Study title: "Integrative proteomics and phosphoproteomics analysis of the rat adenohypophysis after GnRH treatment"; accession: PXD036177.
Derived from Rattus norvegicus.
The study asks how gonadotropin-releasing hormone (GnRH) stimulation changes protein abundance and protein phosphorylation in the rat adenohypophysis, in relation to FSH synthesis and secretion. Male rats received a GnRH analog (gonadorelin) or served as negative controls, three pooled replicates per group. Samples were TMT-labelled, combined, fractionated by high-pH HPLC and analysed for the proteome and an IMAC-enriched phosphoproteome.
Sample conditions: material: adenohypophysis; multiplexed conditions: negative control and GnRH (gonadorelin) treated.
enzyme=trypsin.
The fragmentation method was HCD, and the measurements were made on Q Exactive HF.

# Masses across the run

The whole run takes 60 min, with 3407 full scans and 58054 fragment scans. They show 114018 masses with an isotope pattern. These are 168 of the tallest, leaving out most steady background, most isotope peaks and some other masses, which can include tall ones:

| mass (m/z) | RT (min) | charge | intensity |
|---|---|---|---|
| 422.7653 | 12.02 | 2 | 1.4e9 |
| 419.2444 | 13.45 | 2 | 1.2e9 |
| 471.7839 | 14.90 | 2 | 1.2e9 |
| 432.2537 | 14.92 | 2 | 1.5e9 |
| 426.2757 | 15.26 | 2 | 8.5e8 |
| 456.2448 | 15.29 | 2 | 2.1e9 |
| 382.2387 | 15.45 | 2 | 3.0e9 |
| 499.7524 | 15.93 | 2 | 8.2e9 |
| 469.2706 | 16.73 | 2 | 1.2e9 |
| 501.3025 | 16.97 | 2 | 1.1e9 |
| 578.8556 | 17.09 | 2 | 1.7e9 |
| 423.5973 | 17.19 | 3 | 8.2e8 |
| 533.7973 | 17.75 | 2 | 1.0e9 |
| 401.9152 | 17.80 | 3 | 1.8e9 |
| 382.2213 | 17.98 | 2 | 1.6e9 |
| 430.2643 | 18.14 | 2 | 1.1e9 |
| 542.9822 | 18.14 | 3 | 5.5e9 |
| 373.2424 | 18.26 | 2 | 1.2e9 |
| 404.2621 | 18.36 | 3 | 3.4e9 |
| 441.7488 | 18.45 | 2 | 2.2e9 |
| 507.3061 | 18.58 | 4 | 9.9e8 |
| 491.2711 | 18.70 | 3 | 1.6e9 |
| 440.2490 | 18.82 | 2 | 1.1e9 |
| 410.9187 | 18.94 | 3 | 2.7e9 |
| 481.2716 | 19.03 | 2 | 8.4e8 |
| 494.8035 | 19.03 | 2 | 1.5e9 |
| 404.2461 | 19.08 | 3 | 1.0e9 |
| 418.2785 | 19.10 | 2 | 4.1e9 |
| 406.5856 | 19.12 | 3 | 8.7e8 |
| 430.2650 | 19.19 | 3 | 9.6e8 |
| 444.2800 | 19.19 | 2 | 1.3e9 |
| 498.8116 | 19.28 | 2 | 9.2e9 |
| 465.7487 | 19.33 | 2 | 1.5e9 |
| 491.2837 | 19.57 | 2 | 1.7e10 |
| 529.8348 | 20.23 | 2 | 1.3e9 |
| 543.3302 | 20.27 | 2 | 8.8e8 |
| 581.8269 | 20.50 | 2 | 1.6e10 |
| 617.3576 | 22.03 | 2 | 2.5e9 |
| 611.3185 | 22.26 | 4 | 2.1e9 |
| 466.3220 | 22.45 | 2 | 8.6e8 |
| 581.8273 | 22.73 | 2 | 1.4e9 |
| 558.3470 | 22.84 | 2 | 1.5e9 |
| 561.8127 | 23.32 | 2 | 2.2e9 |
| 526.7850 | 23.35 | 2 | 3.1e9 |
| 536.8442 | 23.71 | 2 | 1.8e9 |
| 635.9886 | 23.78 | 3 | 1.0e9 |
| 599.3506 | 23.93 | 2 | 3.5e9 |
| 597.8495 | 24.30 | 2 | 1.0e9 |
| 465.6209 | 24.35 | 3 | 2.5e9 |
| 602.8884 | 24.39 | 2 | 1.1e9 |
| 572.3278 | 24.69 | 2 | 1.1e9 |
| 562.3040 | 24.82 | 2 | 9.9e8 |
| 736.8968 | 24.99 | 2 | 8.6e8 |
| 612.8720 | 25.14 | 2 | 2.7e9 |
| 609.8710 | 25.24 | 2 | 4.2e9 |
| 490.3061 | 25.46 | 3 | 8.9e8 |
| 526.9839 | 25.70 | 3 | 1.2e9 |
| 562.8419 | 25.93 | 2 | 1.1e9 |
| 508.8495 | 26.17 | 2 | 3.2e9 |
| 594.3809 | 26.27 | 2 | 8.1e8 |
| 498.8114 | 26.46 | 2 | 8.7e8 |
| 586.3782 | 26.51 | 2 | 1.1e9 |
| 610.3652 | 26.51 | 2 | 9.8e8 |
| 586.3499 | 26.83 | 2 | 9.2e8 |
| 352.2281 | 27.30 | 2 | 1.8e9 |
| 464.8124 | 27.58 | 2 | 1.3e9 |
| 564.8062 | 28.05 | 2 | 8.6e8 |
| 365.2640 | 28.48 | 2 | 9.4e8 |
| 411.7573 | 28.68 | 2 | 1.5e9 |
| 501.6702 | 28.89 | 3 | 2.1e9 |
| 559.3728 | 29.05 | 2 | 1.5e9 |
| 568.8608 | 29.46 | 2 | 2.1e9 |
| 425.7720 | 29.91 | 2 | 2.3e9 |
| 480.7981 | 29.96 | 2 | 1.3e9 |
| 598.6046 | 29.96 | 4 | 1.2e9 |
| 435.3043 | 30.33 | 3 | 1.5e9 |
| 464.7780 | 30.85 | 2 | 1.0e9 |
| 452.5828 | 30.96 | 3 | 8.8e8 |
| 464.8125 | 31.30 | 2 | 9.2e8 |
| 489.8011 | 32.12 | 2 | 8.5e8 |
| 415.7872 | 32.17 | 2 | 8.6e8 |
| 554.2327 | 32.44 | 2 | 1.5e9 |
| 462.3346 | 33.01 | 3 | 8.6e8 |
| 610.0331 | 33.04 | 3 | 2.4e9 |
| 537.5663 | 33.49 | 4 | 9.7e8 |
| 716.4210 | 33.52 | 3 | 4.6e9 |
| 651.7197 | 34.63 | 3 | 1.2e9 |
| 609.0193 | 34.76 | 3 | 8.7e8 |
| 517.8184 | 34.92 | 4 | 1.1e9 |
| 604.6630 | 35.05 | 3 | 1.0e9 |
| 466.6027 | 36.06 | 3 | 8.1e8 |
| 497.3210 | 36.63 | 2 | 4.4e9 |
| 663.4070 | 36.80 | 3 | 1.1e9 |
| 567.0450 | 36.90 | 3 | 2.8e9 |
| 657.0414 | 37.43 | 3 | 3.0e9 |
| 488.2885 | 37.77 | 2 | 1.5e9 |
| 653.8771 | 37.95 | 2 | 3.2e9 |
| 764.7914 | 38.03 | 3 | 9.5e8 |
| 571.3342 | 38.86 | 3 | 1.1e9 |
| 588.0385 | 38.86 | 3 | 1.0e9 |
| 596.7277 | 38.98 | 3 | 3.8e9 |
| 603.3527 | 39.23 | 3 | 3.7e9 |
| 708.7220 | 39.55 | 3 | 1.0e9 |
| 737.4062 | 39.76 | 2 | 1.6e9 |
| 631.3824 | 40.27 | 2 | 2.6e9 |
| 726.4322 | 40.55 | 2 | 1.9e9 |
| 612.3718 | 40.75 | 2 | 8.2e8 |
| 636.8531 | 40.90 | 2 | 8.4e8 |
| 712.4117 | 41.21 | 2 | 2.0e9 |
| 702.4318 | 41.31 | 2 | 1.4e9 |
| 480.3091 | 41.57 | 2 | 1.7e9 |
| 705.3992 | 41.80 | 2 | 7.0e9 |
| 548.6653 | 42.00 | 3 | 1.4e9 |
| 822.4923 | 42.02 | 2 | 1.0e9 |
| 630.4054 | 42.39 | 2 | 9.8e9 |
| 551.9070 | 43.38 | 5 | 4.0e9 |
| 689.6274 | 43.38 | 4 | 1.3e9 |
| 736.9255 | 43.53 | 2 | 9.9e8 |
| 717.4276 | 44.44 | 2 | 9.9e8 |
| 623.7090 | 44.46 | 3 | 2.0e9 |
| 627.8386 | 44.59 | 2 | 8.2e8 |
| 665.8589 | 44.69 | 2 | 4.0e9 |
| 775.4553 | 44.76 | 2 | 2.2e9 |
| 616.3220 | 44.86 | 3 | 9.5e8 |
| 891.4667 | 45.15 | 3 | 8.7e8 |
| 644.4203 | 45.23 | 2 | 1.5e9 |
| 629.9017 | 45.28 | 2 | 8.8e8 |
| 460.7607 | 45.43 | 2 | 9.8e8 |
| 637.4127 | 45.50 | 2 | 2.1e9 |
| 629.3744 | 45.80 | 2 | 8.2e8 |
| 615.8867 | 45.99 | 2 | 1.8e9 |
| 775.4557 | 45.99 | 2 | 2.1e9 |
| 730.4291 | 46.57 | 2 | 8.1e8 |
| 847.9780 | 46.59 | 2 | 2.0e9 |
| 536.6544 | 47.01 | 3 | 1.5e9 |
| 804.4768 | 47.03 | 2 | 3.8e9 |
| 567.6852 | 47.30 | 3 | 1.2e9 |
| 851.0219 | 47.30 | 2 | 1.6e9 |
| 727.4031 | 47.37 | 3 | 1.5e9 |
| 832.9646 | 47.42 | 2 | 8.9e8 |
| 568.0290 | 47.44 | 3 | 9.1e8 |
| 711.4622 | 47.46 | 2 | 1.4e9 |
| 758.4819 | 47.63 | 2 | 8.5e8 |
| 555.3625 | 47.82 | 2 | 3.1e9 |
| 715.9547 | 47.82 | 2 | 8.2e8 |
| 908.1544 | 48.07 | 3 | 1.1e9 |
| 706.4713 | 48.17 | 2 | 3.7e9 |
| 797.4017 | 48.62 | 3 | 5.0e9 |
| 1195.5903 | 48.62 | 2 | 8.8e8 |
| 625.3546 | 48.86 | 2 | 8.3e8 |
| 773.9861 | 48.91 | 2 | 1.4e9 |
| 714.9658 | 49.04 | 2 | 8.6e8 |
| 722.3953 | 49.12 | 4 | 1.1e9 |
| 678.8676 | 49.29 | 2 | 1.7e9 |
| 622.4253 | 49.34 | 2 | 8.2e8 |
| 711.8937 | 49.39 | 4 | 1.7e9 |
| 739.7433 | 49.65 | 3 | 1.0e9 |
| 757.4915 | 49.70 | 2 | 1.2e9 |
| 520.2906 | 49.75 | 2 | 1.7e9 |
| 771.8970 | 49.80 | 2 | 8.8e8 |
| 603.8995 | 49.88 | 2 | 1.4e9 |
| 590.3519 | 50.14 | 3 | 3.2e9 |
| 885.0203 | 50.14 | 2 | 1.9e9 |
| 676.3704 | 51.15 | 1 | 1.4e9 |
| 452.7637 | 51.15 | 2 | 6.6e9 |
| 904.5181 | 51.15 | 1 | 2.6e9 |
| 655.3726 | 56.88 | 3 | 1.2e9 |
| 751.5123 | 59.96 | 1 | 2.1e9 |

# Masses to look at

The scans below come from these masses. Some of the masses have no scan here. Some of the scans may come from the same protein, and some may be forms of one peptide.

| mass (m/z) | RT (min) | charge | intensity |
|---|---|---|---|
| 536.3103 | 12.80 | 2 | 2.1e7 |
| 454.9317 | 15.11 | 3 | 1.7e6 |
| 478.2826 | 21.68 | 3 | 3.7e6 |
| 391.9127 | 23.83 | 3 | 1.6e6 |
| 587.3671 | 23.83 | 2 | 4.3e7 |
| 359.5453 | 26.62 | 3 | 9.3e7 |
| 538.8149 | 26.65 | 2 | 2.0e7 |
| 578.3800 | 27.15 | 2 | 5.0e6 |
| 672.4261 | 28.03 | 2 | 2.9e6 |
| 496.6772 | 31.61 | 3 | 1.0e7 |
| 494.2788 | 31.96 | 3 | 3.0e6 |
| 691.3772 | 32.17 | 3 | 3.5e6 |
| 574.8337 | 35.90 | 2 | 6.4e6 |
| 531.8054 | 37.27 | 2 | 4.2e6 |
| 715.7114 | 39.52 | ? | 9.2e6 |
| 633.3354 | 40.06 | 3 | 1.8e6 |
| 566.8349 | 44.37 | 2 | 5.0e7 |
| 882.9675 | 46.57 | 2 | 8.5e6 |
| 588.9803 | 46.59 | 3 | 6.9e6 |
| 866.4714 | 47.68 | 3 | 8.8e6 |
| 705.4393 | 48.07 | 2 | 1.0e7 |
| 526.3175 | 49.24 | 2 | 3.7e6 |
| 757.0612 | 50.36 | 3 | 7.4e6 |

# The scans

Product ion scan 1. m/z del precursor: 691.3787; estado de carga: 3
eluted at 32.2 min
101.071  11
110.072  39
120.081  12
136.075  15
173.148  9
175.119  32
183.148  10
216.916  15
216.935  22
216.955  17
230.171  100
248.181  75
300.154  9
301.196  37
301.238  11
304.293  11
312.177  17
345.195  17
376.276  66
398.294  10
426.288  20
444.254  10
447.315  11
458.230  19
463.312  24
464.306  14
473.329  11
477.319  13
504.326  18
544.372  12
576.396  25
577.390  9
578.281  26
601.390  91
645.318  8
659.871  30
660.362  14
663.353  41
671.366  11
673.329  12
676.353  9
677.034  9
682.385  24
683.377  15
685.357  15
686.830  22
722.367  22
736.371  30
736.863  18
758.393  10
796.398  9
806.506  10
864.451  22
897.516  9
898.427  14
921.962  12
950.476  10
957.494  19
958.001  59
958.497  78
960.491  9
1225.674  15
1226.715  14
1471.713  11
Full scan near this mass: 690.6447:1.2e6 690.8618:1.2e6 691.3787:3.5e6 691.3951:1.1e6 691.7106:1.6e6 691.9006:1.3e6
First choice: [TMT6plex]-DNWNRPIC[Carbamidomethyl]SVPGAK[TMT6plex] 0.99
Protein: Serine palmitoyltransferase 2 (Sptlc2, Q3B7D2)
Fragment annotation: 230.171 -> cleaved tag, 601.390 -> y4+, 376.276 -> y1+, 301.196 -> y4++, 736.371 -> b10++, 686.830 -> b9++, 864.451 -> y13++, 458.230 -> b5++, 504.326 -> y3+, 345.195 -> b1+, 685.357 -> parent-H2O+++, 898.427 -> b5-NH3+, 1471.713 -> b10+, 447.315 -> y2+, 645.318 -> b3+

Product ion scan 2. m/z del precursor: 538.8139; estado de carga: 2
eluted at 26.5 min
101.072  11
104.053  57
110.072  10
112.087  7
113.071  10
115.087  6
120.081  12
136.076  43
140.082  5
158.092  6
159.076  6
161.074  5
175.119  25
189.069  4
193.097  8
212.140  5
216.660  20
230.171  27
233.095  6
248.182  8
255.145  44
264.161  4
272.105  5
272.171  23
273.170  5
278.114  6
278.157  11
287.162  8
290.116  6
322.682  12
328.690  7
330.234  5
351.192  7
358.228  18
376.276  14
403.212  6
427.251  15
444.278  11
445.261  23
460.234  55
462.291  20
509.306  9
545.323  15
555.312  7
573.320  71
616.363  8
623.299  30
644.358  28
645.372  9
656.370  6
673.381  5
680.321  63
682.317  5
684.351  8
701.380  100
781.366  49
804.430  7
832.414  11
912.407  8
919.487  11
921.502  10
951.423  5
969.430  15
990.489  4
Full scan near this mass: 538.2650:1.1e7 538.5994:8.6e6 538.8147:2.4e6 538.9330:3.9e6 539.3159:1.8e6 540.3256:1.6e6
First choice: [TMT6plex]-AAHFVFR 0.55; else [TMT6plex]-AGSFGRPR 0.05
Protein: Neural cell adhesion molecule 1 (Ncam1, P13596), if the peptide is right
Fragment annotation (best match): 230.171 -> cleaved tag, 175.119 -> y1+, 120.081 -> Imm-F, 110.072 -> Imm-H, 509.306 -> b3+, 328.690 -> b4++, 112.087 -> Imm-R-NH3, 656.370 -> b4+, 158.092 -> y1-NH3+
Probably mixed in: [TMT6plex]-GASQAGMTGYGMPR, 3+, precursor 538.26. Ions: 272.171 -> y2+, 358.228 -> b2+, 403.212 -> y3+, 445.261 -> b3+, 460.234 -> y4+, 573.320 -> b4+, 623.299 -> y5+, 644.358 -> b5+, 680.321 -> y6+, 701.380 -> b6+, 781.366 -> y7+, 832.414 -> b7+, 912.407 -> y8+, 969.430 -> y9+, 990.489 -> b9+

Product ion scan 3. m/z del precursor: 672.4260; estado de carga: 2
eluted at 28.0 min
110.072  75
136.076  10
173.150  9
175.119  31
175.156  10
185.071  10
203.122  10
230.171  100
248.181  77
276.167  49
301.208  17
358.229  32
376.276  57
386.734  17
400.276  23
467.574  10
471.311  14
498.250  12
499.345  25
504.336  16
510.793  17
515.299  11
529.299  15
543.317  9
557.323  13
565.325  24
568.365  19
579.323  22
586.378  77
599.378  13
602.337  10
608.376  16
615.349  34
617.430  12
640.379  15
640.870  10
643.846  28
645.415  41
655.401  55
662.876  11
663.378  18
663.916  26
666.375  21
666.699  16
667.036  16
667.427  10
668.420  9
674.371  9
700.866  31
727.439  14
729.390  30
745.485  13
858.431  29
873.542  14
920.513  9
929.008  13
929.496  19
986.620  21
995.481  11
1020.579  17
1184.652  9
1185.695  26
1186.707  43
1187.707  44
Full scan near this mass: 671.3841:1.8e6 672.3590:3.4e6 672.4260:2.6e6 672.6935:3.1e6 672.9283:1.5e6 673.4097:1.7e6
First choice: [TMT6plex]-QLQQLQK[TMT6plex] 0.95; else [TMT6plex]-QLQQGLAK[TMT6plex] 0.05
Protein: Autophagy related 2A (Atg2a, A0A8I6A310)
Fragment annotation (best match): 230.171 -> cleaved tag, 376.276 -> y1+, 358.229 -> b1+, 663.916 -> parent-NH3++, 986.620 -> y6+, 504.336 -> y2+, 727.439 -> b4+, 873.542 -> y5+, 471.311 -> b2+, 745.485 -> y4+, 599.378 -> b3+, 617.430 -> y3+

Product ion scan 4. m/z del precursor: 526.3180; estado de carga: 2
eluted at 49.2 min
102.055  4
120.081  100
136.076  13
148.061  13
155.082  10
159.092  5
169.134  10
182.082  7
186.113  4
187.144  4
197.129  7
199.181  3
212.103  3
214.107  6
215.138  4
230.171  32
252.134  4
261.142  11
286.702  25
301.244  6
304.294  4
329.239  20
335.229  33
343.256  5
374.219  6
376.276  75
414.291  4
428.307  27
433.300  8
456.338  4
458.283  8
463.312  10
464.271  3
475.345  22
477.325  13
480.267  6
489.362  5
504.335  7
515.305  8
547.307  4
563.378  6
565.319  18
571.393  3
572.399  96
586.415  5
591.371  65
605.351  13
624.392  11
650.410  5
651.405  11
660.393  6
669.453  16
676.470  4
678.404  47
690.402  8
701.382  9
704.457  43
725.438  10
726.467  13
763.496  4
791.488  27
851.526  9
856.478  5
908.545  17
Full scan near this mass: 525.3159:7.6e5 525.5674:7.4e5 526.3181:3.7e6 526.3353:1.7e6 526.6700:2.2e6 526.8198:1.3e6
First choice: [TMT6plex]-AYTLLIE 0.75
Protein: Lethal(2) giant larvae protein homolog 1 (Llgl1, G3V6I1), if the peptide is right
Fragment annotation: 678.404 -> b4+, 230.171 -> cleaved tag, 791.488 -> b5+, 565.319 -> b3+, 136.076 -> Imm-Y, 148.061 -> y1+, 261.142 -> y2+, 660.393 -> b4-H2O+, 650.410 -> a4+, 547.307 -> b3-H2O+, 102.055 -> Imm-E, 763.496 -> a5+, 464.271 -> b2+
Probably mixed in: [TMT6plex]-VVYIFGPPVK[TMT6plex], 3+, precursor 526.34. Ions: 376.276 -> y1+, 428.307 -> b2+, 475.345 -> y2+, 572.399 -> y3+, 591.371 -> b3+, 669.453 -> y4+, 704.457 -> b4+, 726.467 -> y5+, 851.526 -> b5+, 908.545 -> b6+

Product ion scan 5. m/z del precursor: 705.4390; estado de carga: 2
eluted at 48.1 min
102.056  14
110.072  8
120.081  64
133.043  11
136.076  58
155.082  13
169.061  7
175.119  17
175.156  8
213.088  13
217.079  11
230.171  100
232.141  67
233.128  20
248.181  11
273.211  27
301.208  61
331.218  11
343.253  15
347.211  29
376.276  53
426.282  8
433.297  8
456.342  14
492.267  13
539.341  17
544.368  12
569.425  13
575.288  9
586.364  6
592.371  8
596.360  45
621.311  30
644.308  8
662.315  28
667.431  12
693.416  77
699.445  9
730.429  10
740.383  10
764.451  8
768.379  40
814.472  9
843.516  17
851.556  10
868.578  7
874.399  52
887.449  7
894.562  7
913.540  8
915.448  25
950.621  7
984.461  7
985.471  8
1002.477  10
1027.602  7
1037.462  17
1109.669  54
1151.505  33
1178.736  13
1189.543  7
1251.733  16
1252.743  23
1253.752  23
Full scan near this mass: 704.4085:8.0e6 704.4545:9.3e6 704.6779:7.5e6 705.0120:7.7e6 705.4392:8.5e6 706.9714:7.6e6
First choice: [TMT6plex]-APVVAIAVLDGR 0.99
Protein: Lethal(2) giant larvae protein homolog 1 (Llgl1, G3V6I1)
Fragment annotation: 230.171 -> cleaved tag, 232.141 -> y2+, 301.208 -> b1+, 1109.669 -> y11+, 273.211 -> a1+, 175.119 -> y1+, 1178.736 -> b10+, 667.431 -> b5+, 851.556 -> b7+, 814.472 -> y8+, 913.540 -> y9+, 950.621 -> b8+

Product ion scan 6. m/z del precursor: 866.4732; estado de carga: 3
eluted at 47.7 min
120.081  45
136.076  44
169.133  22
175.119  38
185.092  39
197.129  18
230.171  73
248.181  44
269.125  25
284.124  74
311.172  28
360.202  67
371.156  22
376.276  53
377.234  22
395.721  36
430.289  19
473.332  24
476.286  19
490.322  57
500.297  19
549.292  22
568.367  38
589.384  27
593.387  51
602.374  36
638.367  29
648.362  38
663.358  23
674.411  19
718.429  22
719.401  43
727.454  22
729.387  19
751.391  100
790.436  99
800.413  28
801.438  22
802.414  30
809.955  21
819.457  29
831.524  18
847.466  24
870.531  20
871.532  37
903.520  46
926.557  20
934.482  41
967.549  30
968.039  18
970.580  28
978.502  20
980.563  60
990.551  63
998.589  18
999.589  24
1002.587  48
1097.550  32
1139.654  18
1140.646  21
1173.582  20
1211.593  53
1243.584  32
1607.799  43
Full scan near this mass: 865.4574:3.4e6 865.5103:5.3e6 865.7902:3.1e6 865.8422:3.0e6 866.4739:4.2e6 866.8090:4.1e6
First choice: [TMT6plex]-SIPTVNENLENYYLEVNK[TMT6plex] 0.75
Fragment annotation: 230.171 -> cleaved tag, 490.322 -> y2+, 376.276 -> y1+, 136.076 -> Imm-Y, 589.384 -> y3+, 727.454 -> b5+, 718.429 -> y4+, 430.289 -> b2+, 831.524 -> y5+

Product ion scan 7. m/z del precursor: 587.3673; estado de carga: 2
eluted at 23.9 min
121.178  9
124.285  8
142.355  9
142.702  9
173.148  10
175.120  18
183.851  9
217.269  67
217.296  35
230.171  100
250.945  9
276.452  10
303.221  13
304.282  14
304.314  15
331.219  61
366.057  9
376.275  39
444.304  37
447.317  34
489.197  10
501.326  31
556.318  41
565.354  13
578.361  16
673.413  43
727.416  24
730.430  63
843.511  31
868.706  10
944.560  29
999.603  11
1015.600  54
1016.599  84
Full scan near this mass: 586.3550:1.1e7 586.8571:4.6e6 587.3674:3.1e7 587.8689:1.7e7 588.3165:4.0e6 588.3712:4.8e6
First choice: [TMT6plex]-TLGPEAK[TMT6plex] 0.98
Protein: RAC-beta serine/threonine-protein kinase (Akt2, P47197) (or a close relative)
Fragment annotation: 230.171 -> cleaved tag, 730.430 -> y5+, 331.219 -> b1+, 673.413 -> y4+, 376.275 -> y1+, 444.304 -> b2+, 447.317 -> y2+, 501.326 -> b3+, 843.511 -> y6+, 727.416 -> b5+, 578.361 -> parent-H2O++, 303.221 -> a1+

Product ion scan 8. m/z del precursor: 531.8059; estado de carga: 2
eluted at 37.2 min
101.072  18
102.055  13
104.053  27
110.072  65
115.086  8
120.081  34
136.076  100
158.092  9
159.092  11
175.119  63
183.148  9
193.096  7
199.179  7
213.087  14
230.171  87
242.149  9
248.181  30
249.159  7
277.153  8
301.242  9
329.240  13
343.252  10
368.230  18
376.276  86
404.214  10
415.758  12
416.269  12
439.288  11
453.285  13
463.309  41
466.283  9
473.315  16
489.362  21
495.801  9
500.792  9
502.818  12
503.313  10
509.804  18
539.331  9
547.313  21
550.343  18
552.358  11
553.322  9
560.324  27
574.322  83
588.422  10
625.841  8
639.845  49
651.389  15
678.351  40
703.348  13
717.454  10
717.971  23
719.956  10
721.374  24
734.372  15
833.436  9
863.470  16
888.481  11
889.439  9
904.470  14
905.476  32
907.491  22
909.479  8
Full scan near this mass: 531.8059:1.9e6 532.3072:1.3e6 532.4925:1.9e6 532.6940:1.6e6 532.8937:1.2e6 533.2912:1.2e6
First choice: [TMT6plex]-VSMMPLR 0.95
Protein: Autophagy related 2A (Atg2a, A0A8I6A310)
Fragment annotation: 230.171 -> cleaved tag, 175.119 -> y1+, 678.351 -> b4+, 104.053 -> Imm-M, 547.313 -> b3+, 368.230 -> y3-NH3+, 734.372 -> y6+, 329.240 -> b1+, 416.269 -> b2+, 888.481 -> b6+, 158.092 -> y1-NH3+, 301.242 -> a1+

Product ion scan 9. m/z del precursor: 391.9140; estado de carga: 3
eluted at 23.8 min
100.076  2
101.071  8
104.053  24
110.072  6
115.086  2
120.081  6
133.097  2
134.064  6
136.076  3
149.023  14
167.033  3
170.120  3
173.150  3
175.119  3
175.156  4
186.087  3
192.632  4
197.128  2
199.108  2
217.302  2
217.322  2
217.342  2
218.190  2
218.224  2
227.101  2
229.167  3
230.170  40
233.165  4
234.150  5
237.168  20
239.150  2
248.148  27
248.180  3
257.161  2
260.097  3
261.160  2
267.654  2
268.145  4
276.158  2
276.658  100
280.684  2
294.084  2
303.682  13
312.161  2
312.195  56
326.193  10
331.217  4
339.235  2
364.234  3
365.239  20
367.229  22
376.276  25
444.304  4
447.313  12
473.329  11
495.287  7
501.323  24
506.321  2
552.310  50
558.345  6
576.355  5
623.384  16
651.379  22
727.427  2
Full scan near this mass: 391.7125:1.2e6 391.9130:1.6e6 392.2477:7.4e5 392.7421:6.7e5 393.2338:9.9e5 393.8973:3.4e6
Same neutral mass as scan 7, at another charge and at about the same time. Shared peaks include that scan's b1+, b2+, b3+, y1+ and y2+.
First choice: [TMT6plex]-TLGPEAK[TMT6plex] 0.90
Protein: RAC-beta serine/threonine-protein kinase (Akt2, P47197) (or a close relative)
Fragment annotation: 230.170 -> cleaved tag, 376.276 -> y1+, 501.323 -> b3+, 447.313 -> y2+, 473.329 -> a3+, 558.345 -> y3-H2O+, 576.355 -> y3+, 331.217 -> b1+, 444.304 -> b2+

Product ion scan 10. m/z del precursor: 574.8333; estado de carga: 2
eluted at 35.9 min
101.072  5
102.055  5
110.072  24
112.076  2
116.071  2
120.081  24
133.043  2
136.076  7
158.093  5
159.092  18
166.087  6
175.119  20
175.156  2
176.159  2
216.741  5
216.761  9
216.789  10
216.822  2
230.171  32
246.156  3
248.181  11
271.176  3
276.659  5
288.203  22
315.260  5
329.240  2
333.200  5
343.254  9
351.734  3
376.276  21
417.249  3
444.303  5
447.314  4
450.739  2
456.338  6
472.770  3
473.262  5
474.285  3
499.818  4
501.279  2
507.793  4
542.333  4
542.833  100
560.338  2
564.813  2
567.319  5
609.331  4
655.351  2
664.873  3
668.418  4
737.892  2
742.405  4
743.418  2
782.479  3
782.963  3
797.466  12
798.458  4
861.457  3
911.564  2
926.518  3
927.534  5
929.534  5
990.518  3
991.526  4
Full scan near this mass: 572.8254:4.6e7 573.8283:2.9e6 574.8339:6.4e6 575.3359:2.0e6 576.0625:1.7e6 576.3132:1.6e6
First choice: [TMT6plex]-ILM[Oxidation]EEIR 0.75; else [TMT6plex]-LLM[Oxidation]EELR 0.25
Protein: RAC-beta serine/threonine-protein kinase (Akt2, P47197) (or a close relative)
Fragment annotation (best match): 542.833 -> parent-CH4SO++, 230.171 -> cleaved tag, 288.203 -> y2+, 175.119 -> y1+, 797.466 -> b5-CH4SO+, 343.254 -> b1+, 456.338 -> b2+, 102.055 -> Imm-E, 158.093 -> y1-NH3+, 315.260 -> a1+, 742.405 -> y6-CH4SO+, 668.418 -> b4-CH4SO+, 861.457 -> b5+, 417.249 -> y3+, 271.176 -> y2-NH3+

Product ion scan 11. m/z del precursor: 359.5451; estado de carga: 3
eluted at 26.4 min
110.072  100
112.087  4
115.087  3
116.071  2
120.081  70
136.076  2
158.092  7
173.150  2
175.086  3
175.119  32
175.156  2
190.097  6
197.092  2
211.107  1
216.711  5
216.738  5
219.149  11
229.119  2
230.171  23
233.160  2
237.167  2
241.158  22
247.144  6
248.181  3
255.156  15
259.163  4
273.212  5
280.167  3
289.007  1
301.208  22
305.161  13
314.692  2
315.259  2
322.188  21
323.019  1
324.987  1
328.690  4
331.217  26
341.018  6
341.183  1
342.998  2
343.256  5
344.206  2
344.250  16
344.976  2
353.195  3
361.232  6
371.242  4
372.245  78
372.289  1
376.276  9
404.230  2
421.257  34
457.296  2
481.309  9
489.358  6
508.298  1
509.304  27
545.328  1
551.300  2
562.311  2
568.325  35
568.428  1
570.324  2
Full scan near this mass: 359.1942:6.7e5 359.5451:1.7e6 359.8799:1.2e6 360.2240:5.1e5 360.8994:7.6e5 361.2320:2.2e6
First choice: [TMT6plex]-AAHFVFR 0.99
Protein: Neural cell adhesion molecule 1 (Ncam1, P13596)
Fragment annotation: 110.072 -> Imm-H, 372.245 -> b2+, 120.081 -> Imm-F, 568.325 -> y4+, 421.257 -> y3+, 175.119 -> y1+, 509.304 -> b3+, 230.171 -> cleaved tag, 301.208 -> b1+, 322.188 -> y2+, 344.250 -> a2+, 255.156 -> b3++, 305.161 -> y2-NH3+, 219.149 -> internal FV-CO, 481.309 -> a3+, 158.092 -> y1-NH3+, 247.144 -> internal FV, 273.212 -> a1+, 112.087 -> Imm-R-NH3, 328.690 -> b4++, 353.195 -> y5++, 404.230 -> y3-NH3+, 551.300 -> y4-NH3+

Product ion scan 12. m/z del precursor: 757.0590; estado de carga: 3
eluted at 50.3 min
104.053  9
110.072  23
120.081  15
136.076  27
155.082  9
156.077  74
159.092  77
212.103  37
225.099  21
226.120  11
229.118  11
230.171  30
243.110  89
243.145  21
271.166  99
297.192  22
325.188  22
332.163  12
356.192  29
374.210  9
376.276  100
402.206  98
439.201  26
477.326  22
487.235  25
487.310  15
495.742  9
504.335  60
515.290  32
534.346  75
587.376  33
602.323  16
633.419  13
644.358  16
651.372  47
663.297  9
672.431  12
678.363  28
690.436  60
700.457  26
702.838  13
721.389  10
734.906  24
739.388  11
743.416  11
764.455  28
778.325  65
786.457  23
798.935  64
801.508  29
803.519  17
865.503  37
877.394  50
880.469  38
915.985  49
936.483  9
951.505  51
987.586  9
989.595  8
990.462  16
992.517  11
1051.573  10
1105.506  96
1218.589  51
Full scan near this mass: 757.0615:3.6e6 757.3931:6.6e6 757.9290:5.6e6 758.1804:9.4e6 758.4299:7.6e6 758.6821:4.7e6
First choice: [TMT6plex]-DC[Carbamidomethyl]GTDVLDLWTLM[Oxidation]QK[TMT6plex] 0.99
Protein: Isoamyl acetate-hydrolyzing esterase 1 homolog (Iah1, Q711G3)
Fragment annotation: 376.276 -> y1+, 1105.506 -> b8+, 159.092 -> Imm-W, 778.325 -> b5+, 504.335 -> y2+, 1218.589 -> b9+, 877.394 -> b6+, 651.372 -> y3+, 865.503 -> y5+, 587.376 -> y3-CH4SO+, 230.171 -> cleaved tag, 801.508 -> y5-CH4SO+, 764.455 -> y4+, 700.457 -> y4-CH4SO+, 487.310 -> y2-NH3+, 1051.573 -> y6+, 987.586 -> y6-CH4SO+, 663.297 -> b4+, 104.053 -> Imm-M

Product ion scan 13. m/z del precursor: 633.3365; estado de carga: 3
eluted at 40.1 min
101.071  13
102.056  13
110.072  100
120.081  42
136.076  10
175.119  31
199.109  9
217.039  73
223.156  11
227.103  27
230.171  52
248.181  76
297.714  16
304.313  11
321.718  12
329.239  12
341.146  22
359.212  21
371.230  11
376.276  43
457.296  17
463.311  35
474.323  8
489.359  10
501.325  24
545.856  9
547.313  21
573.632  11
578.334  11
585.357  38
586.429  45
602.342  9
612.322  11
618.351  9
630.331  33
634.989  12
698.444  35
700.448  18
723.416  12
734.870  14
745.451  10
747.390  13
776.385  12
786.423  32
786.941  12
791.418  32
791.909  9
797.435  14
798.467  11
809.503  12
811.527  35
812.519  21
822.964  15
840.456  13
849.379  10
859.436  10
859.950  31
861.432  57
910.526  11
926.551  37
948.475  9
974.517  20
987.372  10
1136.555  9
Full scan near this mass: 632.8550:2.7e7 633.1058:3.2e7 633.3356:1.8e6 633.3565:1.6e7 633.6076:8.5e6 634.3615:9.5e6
First choice: unassigned
Part of the spectrum fits: [TMT6plex]-VM[Oxidation]AAENIPENPLK[TMT6plex], 3+, precursor 634.03. Ions: 376.276 -> y1+, 489.359 -> y2+, 547.313 -> b3+, 618.351 -> b4+, 747.390 -> b5+, 861.432 -> b6+, 926.551 -> y6+, 974.517 -> b7+

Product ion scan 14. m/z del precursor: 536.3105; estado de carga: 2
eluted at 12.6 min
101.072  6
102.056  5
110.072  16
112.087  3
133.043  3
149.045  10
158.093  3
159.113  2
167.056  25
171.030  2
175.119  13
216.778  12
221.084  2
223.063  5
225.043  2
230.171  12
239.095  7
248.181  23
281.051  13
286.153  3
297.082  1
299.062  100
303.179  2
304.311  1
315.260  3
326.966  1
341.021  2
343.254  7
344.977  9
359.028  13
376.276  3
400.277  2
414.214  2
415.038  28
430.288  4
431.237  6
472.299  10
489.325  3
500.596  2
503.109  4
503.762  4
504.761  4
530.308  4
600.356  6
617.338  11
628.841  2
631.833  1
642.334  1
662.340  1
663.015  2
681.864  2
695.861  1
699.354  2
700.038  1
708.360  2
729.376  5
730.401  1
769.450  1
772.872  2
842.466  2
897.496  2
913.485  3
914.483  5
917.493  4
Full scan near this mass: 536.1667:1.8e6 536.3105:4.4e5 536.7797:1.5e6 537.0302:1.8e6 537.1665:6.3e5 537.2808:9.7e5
First choice: [TMT6plex]-LSPNQQR 0.90
Protein: Neural cell adhesion molecule 1 (Ncam1, P13596)
Fragment annotation: 175.119 -> y1+, 230.171 -> cleaved tag, 343.254 -> b1+, 431.237 -> y3+, 101.072 -> Imm-Q, 729.376 -> y6+, 430.288 -> b2+, 158.093 -> y1-NH3+, 315.260 -> a1+, 112.087 -> Imm-R-NH3, 286.153 -> y2-NH3+, 303.179 -> y2+, 414.214 -> y3-NH3+, 897.496 -> b6+, 642.334 -> y5+, 769.450 -> b5+

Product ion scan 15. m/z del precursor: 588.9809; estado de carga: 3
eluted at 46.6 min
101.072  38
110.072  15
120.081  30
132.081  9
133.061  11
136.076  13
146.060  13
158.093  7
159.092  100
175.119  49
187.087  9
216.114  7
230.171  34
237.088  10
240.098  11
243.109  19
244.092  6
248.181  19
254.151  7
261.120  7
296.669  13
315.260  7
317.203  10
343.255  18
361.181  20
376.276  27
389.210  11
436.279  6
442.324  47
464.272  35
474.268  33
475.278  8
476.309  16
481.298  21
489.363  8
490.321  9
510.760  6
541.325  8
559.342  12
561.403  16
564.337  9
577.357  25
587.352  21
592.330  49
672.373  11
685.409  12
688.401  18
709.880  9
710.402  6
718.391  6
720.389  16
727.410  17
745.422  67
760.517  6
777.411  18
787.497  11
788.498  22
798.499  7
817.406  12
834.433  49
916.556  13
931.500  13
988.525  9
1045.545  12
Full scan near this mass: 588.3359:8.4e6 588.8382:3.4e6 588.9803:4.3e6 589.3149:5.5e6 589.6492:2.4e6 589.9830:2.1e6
First choice: [TMT6plex]-SFQQGGWGTLLADR 0.99
Protein: Isoamyl acetate-hydrolyzing esterase 1 homolog (Iah1, Q711G3)
Fragment annotation: 159.092 -> Imm-W, 745.422 -> y7+, 175.119 -> y1+, 834.433 -> b6+, 592.330 -> b3+, 101.072 -> Imm-Q, 464.272 -> b2+, 230.171 -> cleaved tag, 474.268 -> y4+, 120.081 -> Imm-F, 587.352 -> y5+, 361.181 -> y3+, 243.109 -> internal QGG, 688.401 -> y6+, 777.411 -> b5+, 727.410 -> y7-H2O+, 720.389 -> b4+, 931.500 -> y8+, 817.406 -> b6-NH3+, 1045.545 -> y10+, 317.203 -> b1+, 988.525 -> y9+, 564.337 -> a3+, 158.093 -> y1-NH3+, 436.279 -> a2+

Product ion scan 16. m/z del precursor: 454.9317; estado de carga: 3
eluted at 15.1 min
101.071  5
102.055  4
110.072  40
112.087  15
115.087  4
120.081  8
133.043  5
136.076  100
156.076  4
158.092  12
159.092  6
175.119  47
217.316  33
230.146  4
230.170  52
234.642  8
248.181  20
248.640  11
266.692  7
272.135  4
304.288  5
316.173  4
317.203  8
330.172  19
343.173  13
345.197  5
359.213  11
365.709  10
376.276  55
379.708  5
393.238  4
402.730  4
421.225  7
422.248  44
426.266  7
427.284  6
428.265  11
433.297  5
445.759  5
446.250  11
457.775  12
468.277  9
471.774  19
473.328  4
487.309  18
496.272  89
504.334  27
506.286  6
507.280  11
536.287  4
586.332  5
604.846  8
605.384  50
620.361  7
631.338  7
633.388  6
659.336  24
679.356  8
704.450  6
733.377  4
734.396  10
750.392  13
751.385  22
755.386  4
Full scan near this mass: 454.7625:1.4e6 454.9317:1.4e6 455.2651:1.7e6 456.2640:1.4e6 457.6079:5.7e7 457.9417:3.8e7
First choice: [TMT6plex]-EHYVTQK[TMT6plex] 0.99
Protein: HAUS augmin like complex subunit 6 (Haus6, A0A0G2K4Y6)
Fragment annotation: 136.076 -> Imm-Y, 496.272 -> b2+, 376.276 -> y1+, 230.170 -> cleaved tag, 605.384 -> y3+, 110.072 -> Imm-H, 504.334 -> y2+, 659.336 -> b3+, 330.172 -> b3++, 487.309 -> y2-NH3+, 248.640 -> b2++, 359.213 -> b1+, 468.277 -> a2+, 631.338 -> a3+, 421.225 -> b5-H2O++, 704.450 -> y4+, 379.708 -> b4++, 101.071 -> Imm-Q, 102.055 -> Imm-E

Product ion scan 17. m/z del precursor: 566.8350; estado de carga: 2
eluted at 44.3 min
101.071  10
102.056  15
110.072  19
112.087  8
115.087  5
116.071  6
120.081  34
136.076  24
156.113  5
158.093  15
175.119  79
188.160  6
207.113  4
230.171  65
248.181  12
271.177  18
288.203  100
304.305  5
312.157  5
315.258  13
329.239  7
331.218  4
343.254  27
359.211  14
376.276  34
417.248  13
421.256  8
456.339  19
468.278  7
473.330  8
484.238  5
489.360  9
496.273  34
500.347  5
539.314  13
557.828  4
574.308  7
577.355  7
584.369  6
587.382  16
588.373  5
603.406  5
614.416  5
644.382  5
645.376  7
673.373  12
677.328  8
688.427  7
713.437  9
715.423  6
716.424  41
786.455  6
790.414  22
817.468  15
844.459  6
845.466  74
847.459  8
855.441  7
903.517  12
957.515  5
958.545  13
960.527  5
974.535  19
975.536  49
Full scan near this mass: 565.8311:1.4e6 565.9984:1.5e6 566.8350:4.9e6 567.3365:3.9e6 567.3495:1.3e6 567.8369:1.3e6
First choice: [TMT6plex]-ILMEEIR 0.75; else [TMT6plex]-LLMEELR 0.25
Protein: RAC-beta serine/threonine-protein kinase (Akt2, P47197) (or a close relative)
Fragment annotation (best match): 288.203 -> y2+, 175.119 -> y1+, 845.466 -> b5+, 230.171 -> cleaved tag, 716.424 -> b4+, 343.254 -> b1+, 790.414 -> y6+, 456.339 -> b2+, 271.177 -> y2-NH3+, 587.382 -> b3+, 158.093 -> y1-NH3+, 102.056 -> Imm-E, 817.468 -> a5+, 958.545 -> b6+, 417.248 -> y3+, 315.258 -> a1+, 112.087 -> Imm-R-NH3, 677.328 -> y5+, 688.427 -> a4+, 557.828 -> parent-H2O++

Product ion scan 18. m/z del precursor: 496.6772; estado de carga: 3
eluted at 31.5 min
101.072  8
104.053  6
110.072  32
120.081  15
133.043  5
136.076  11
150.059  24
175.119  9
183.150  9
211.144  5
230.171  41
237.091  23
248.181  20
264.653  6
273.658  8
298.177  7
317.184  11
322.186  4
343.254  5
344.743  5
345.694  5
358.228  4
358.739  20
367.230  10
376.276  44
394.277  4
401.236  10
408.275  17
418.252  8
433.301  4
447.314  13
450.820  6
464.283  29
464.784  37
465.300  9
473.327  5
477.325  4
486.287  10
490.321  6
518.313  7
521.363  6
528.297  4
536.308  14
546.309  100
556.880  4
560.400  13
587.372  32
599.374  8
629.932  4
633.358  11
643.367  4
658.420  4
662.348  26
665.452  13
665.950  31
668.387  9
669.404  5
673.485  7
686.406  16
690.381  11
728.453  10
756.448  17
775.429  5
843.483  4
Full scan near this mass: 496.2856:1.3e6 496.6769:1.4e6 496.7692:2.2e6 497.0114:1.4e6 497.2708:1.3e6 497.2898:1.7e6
First choice: [TMT6plex]-IK[TMT6plex]DILAK[TMT6plex] 0.45; else [TMT6plex]-K[TMT6plex]EVIIAK[TMT6plex] 0.25
Fragment annotation (best match): 376.276 -> y1+, 230.171 -> cleaved tag, 408.275 -> b3++, 447.314 -> y2+, 560.400 -> y3+, 673.485 -> y4+, 521.363 -> b5++, 343.254 -> b1+, 556.880 -> b6++
Probably mixed in: [TMT6plex]-QQLSIGPC[Carbamidomethyl]K[TMT6plex], 3+, precursor 496.96. Ions: 486.287 -> b2+, 536.308 -> y2+, 599.374 -> b3+, 633.358 -> y3+, 686.406 -> b4+, 690.381 -> y4+

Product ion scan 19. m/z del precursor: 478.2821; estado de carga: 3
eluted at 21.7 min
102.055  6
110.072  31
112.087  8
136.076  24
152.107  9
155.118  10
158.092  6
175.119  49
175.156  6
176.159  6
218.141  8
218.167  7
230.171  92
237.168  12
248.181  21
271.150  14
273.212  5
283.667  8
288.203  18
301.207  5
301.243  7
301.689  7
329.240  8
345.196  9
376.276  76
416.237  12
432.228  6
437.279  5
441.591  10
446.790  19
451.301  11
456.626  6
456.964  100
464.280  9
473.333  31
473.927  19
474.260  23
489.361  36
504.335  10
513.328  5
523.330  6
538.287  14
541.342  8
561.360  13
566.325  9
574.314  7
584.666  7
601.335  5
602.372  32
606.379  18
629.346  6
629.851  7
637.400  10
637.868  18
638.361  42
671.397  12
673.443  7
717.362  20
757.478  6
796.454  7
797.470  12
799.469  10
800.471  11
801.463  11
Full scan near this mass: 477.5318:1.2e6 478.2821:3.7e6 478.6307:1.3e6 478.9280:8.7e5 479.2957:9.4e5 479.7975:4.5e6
First choice: [TMT6plex]-ASWTRPEK[TMT6plex] 0.90
Protein: Neural cell adhesion molecule 1 (Ncam1, P13596)
Fragment annotation: 230.171 -> cleaved tag, 376.276 -> y1+, 602.372 -> y3+, 416.237 -> b5++, 112.087 -> Imm-R-NH3, 574.314 -> b3+, 301.689 -> y3++, 102.055 -> Imm-E, 273.212 -> a1+, 301.207 -> b1+

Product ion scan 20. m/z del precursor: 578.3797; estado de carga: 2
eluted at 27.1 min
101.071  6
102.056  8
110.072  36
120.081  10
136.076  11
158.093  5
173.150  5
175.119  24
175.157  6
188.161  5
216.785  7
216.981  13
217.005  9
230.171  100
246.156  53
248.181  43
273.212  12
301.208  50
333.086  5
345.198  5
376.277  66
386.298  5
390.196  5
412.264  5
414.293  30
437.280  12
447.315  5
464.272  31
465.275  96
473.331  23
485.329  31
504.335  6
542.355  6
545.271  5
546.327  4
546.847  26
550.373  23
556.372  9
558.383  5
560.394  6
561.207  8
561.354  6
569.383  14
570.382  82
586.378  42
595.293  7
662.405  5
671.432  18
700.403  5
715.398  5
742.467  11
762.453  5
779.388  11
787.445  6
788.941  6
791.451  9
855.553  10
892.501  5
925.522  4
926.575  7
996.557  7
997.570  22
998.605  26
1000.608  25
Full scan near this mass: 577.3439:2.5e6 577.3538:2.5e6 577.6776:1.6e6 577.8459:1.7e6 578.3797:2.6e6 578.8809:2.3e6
First choice: [TMT6plex]-ALATPPK[TMT6plex] 0.99
Protein: PDZ and LIM domain protein 2 (Pdlim2, Q6AYD6)
Fragment annotation: 230.171 -> cleaved tag, 570.382 -> y3+, 376.277 -> y1+, 301.208 -> b1+, 586.378 -> b4+, 485.329 -> b3+, 414.293 -> b2+, 473.331 -> y2+, 671.432 -> y4+, 273.212 -> a1+, 742.467 -> y5+, 855.553 -> y6+, 558.383 -> a4+, 386.298 -> a2+

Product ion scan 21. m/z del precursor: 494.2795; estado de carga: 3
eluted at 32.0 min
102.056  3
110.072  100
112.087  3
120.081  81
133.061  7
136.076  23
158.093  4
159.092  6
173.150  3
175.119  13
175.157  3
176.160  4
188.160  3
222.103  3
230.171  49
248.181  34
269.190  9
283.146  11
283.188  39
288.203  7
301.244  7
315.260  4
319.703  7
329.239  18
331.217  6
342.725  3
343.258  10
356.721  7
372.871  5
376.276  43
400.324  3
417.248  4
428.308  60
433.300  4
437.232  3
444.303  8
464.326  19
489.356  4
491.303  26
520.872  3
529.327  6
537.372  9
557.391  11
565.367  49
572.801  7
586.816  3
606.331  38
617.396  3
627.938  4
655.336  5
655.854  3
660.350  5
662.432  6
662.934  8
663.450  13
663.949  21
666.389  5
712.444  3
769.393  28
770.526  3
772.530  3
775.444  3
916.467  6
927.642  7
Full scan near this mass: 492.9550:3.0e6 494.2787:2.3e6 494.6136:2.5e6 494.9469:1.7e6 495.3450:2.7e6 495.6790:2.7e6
First choice: [TMT6plex]-VVHFYDDK[TMT6plex] 0.99
Protein: KICSTOR subunit 2 (Kics2, A0ABK0LKT6)
Fragment annotation: 110.072 -> Imm-H, 120.081 -> Imm-F, 428.308 -> b2+, 230.171 -> cleaved tag, 565.367 -> b3+, 376.276 -> y1+, 283.188 -> b3++, 606.331 -> y3+, 769.393 -> y4+, 491.303 -> y2+, 136.076 -> Imm-Y, 329.239 -> b1+, 537.372 -> a3+, 356.721 -> b4++, 301.244 -> a1+, 916.467 -> y5+

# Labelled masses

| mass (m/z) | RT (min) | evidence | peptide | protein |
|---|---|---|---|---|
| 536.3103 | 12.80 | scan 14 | [TMT6plex]-LSPNQQR | Ncam1 |
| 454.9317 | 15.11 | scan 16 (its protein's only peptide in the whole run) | [TMT6plex]-EHYVTQK[TMT6plex] | Haus6 (rests on one peptide) |
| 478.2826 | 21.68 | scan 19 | [TMT6plex]-ASWTRPEK[TMT6plex] | Ncam1 |
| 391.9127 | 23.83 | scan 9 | [TMT6plex]-TLGPEAK[TMT6plex] | Akt2 (or a close relative) |
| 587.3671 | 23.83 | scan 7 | [TMT6plex]-TLGPEAK[TMT6plex] | Akt2 (or a close relative) |
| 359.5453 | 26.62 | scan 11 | [TMT6plex]-AAHFVFR | Ncam1 |
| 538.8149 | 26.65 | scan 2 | [TMT6plex]-AAHFVFR (uncertain) | Ncam1, if the peptide is right |
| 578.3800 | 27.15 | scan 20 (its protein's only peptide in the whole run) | [TMT6plex]-ALATPPK[TMT6plex] | Pdlim2 (rests on one peptide) |
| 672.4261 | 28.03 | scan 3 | [TMT6plex]-QLQQLQK[TMT6plex] | Atg2a |
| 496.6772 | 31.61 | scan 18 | [TMT6plex]-IK[TMT6plex]DILAK[TMT6plex] (only a guess) | - |
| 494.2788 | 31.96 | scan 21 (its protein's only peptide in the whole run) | [TMT6plex]-VVHFYDDK[TMT6plex] | Kics2 (rests on one peptide) |
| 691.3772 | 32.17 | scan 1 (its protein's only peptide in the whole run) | [TMT6plex]-DNWNRPIC[Carbamidomethyl]SVPGAK[TMT6plex] | Sptlc2 (rests on one peptide) |
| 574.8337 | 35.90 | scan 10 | [TMT6plex]-ILM[Oxidation]EEIR (I or L uncertain) | Akt2 (or a close relative) |
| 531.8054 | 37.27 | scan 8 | [TMT6plex]-VSMMPLR | Atg2a |
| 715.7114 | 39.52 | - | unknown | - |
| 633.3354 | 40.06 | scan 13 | unknown | - |
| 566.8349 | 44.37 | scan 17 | [TMT6plex]-ILMEEIR (I or L uncertain) | Akt2 (or a close relative) |
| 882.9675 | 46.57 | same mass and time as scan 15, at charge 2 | [TMT6plex]-SFQQGGWGTLLADR | Iah1 |
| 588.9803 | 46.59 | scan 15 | [TMT6plex]-SFQQGGWGTLLADR | Iah1 |
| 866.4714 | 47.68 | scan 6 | [TMT6plex]-SIPTVNENLENYYLEVNK[TMT6plex] (uncertain) | - |
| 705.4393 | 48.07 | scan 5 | [TMT6plex]-APVVAIAVLDGR | Llgl1 |
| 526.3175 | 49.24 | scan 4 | [TMT6plex]-AYTLLIE (uncertain) | Llgl1, if the peptide is right |
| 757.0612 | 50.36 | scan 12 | [TMT6plex]-DC[Carbamidomethyl]GTDVLDLWTLM[Oxidation]QK[TMT6plex] | Iah1 |

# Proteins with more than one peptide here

- Scans 3 and 8: 2 peptides of Autophagy related 2A (Atg2a, A0A8I6A310). These scans cover residues 293-299 and 1588-1594 of its 1944 residues.
- Scans 7, 9, 10 and 17: 2 peptides of RAC-beta serine/threonine-protein kinase (Akt2, P47197). These scans cover residues 362-368 and 372-378 of its 481 residues. Each could also come from a close relative.
- Scans 11, 14 and 19: 3 peptides of Neural cell adhesion molecule 1 (Ncam1, P13596). These scans cover residues 62-68, 355-362 and 695-701 of its 858 residues. Scan 2 may belong here too.
- Scans 12 and 15: 2 peptides of Isoamyl acetate-hydrolyzing esterase 1 homolog (Iah1, Q711G3). These scans cover residues 29-42 and 172-186 of its 249 residues.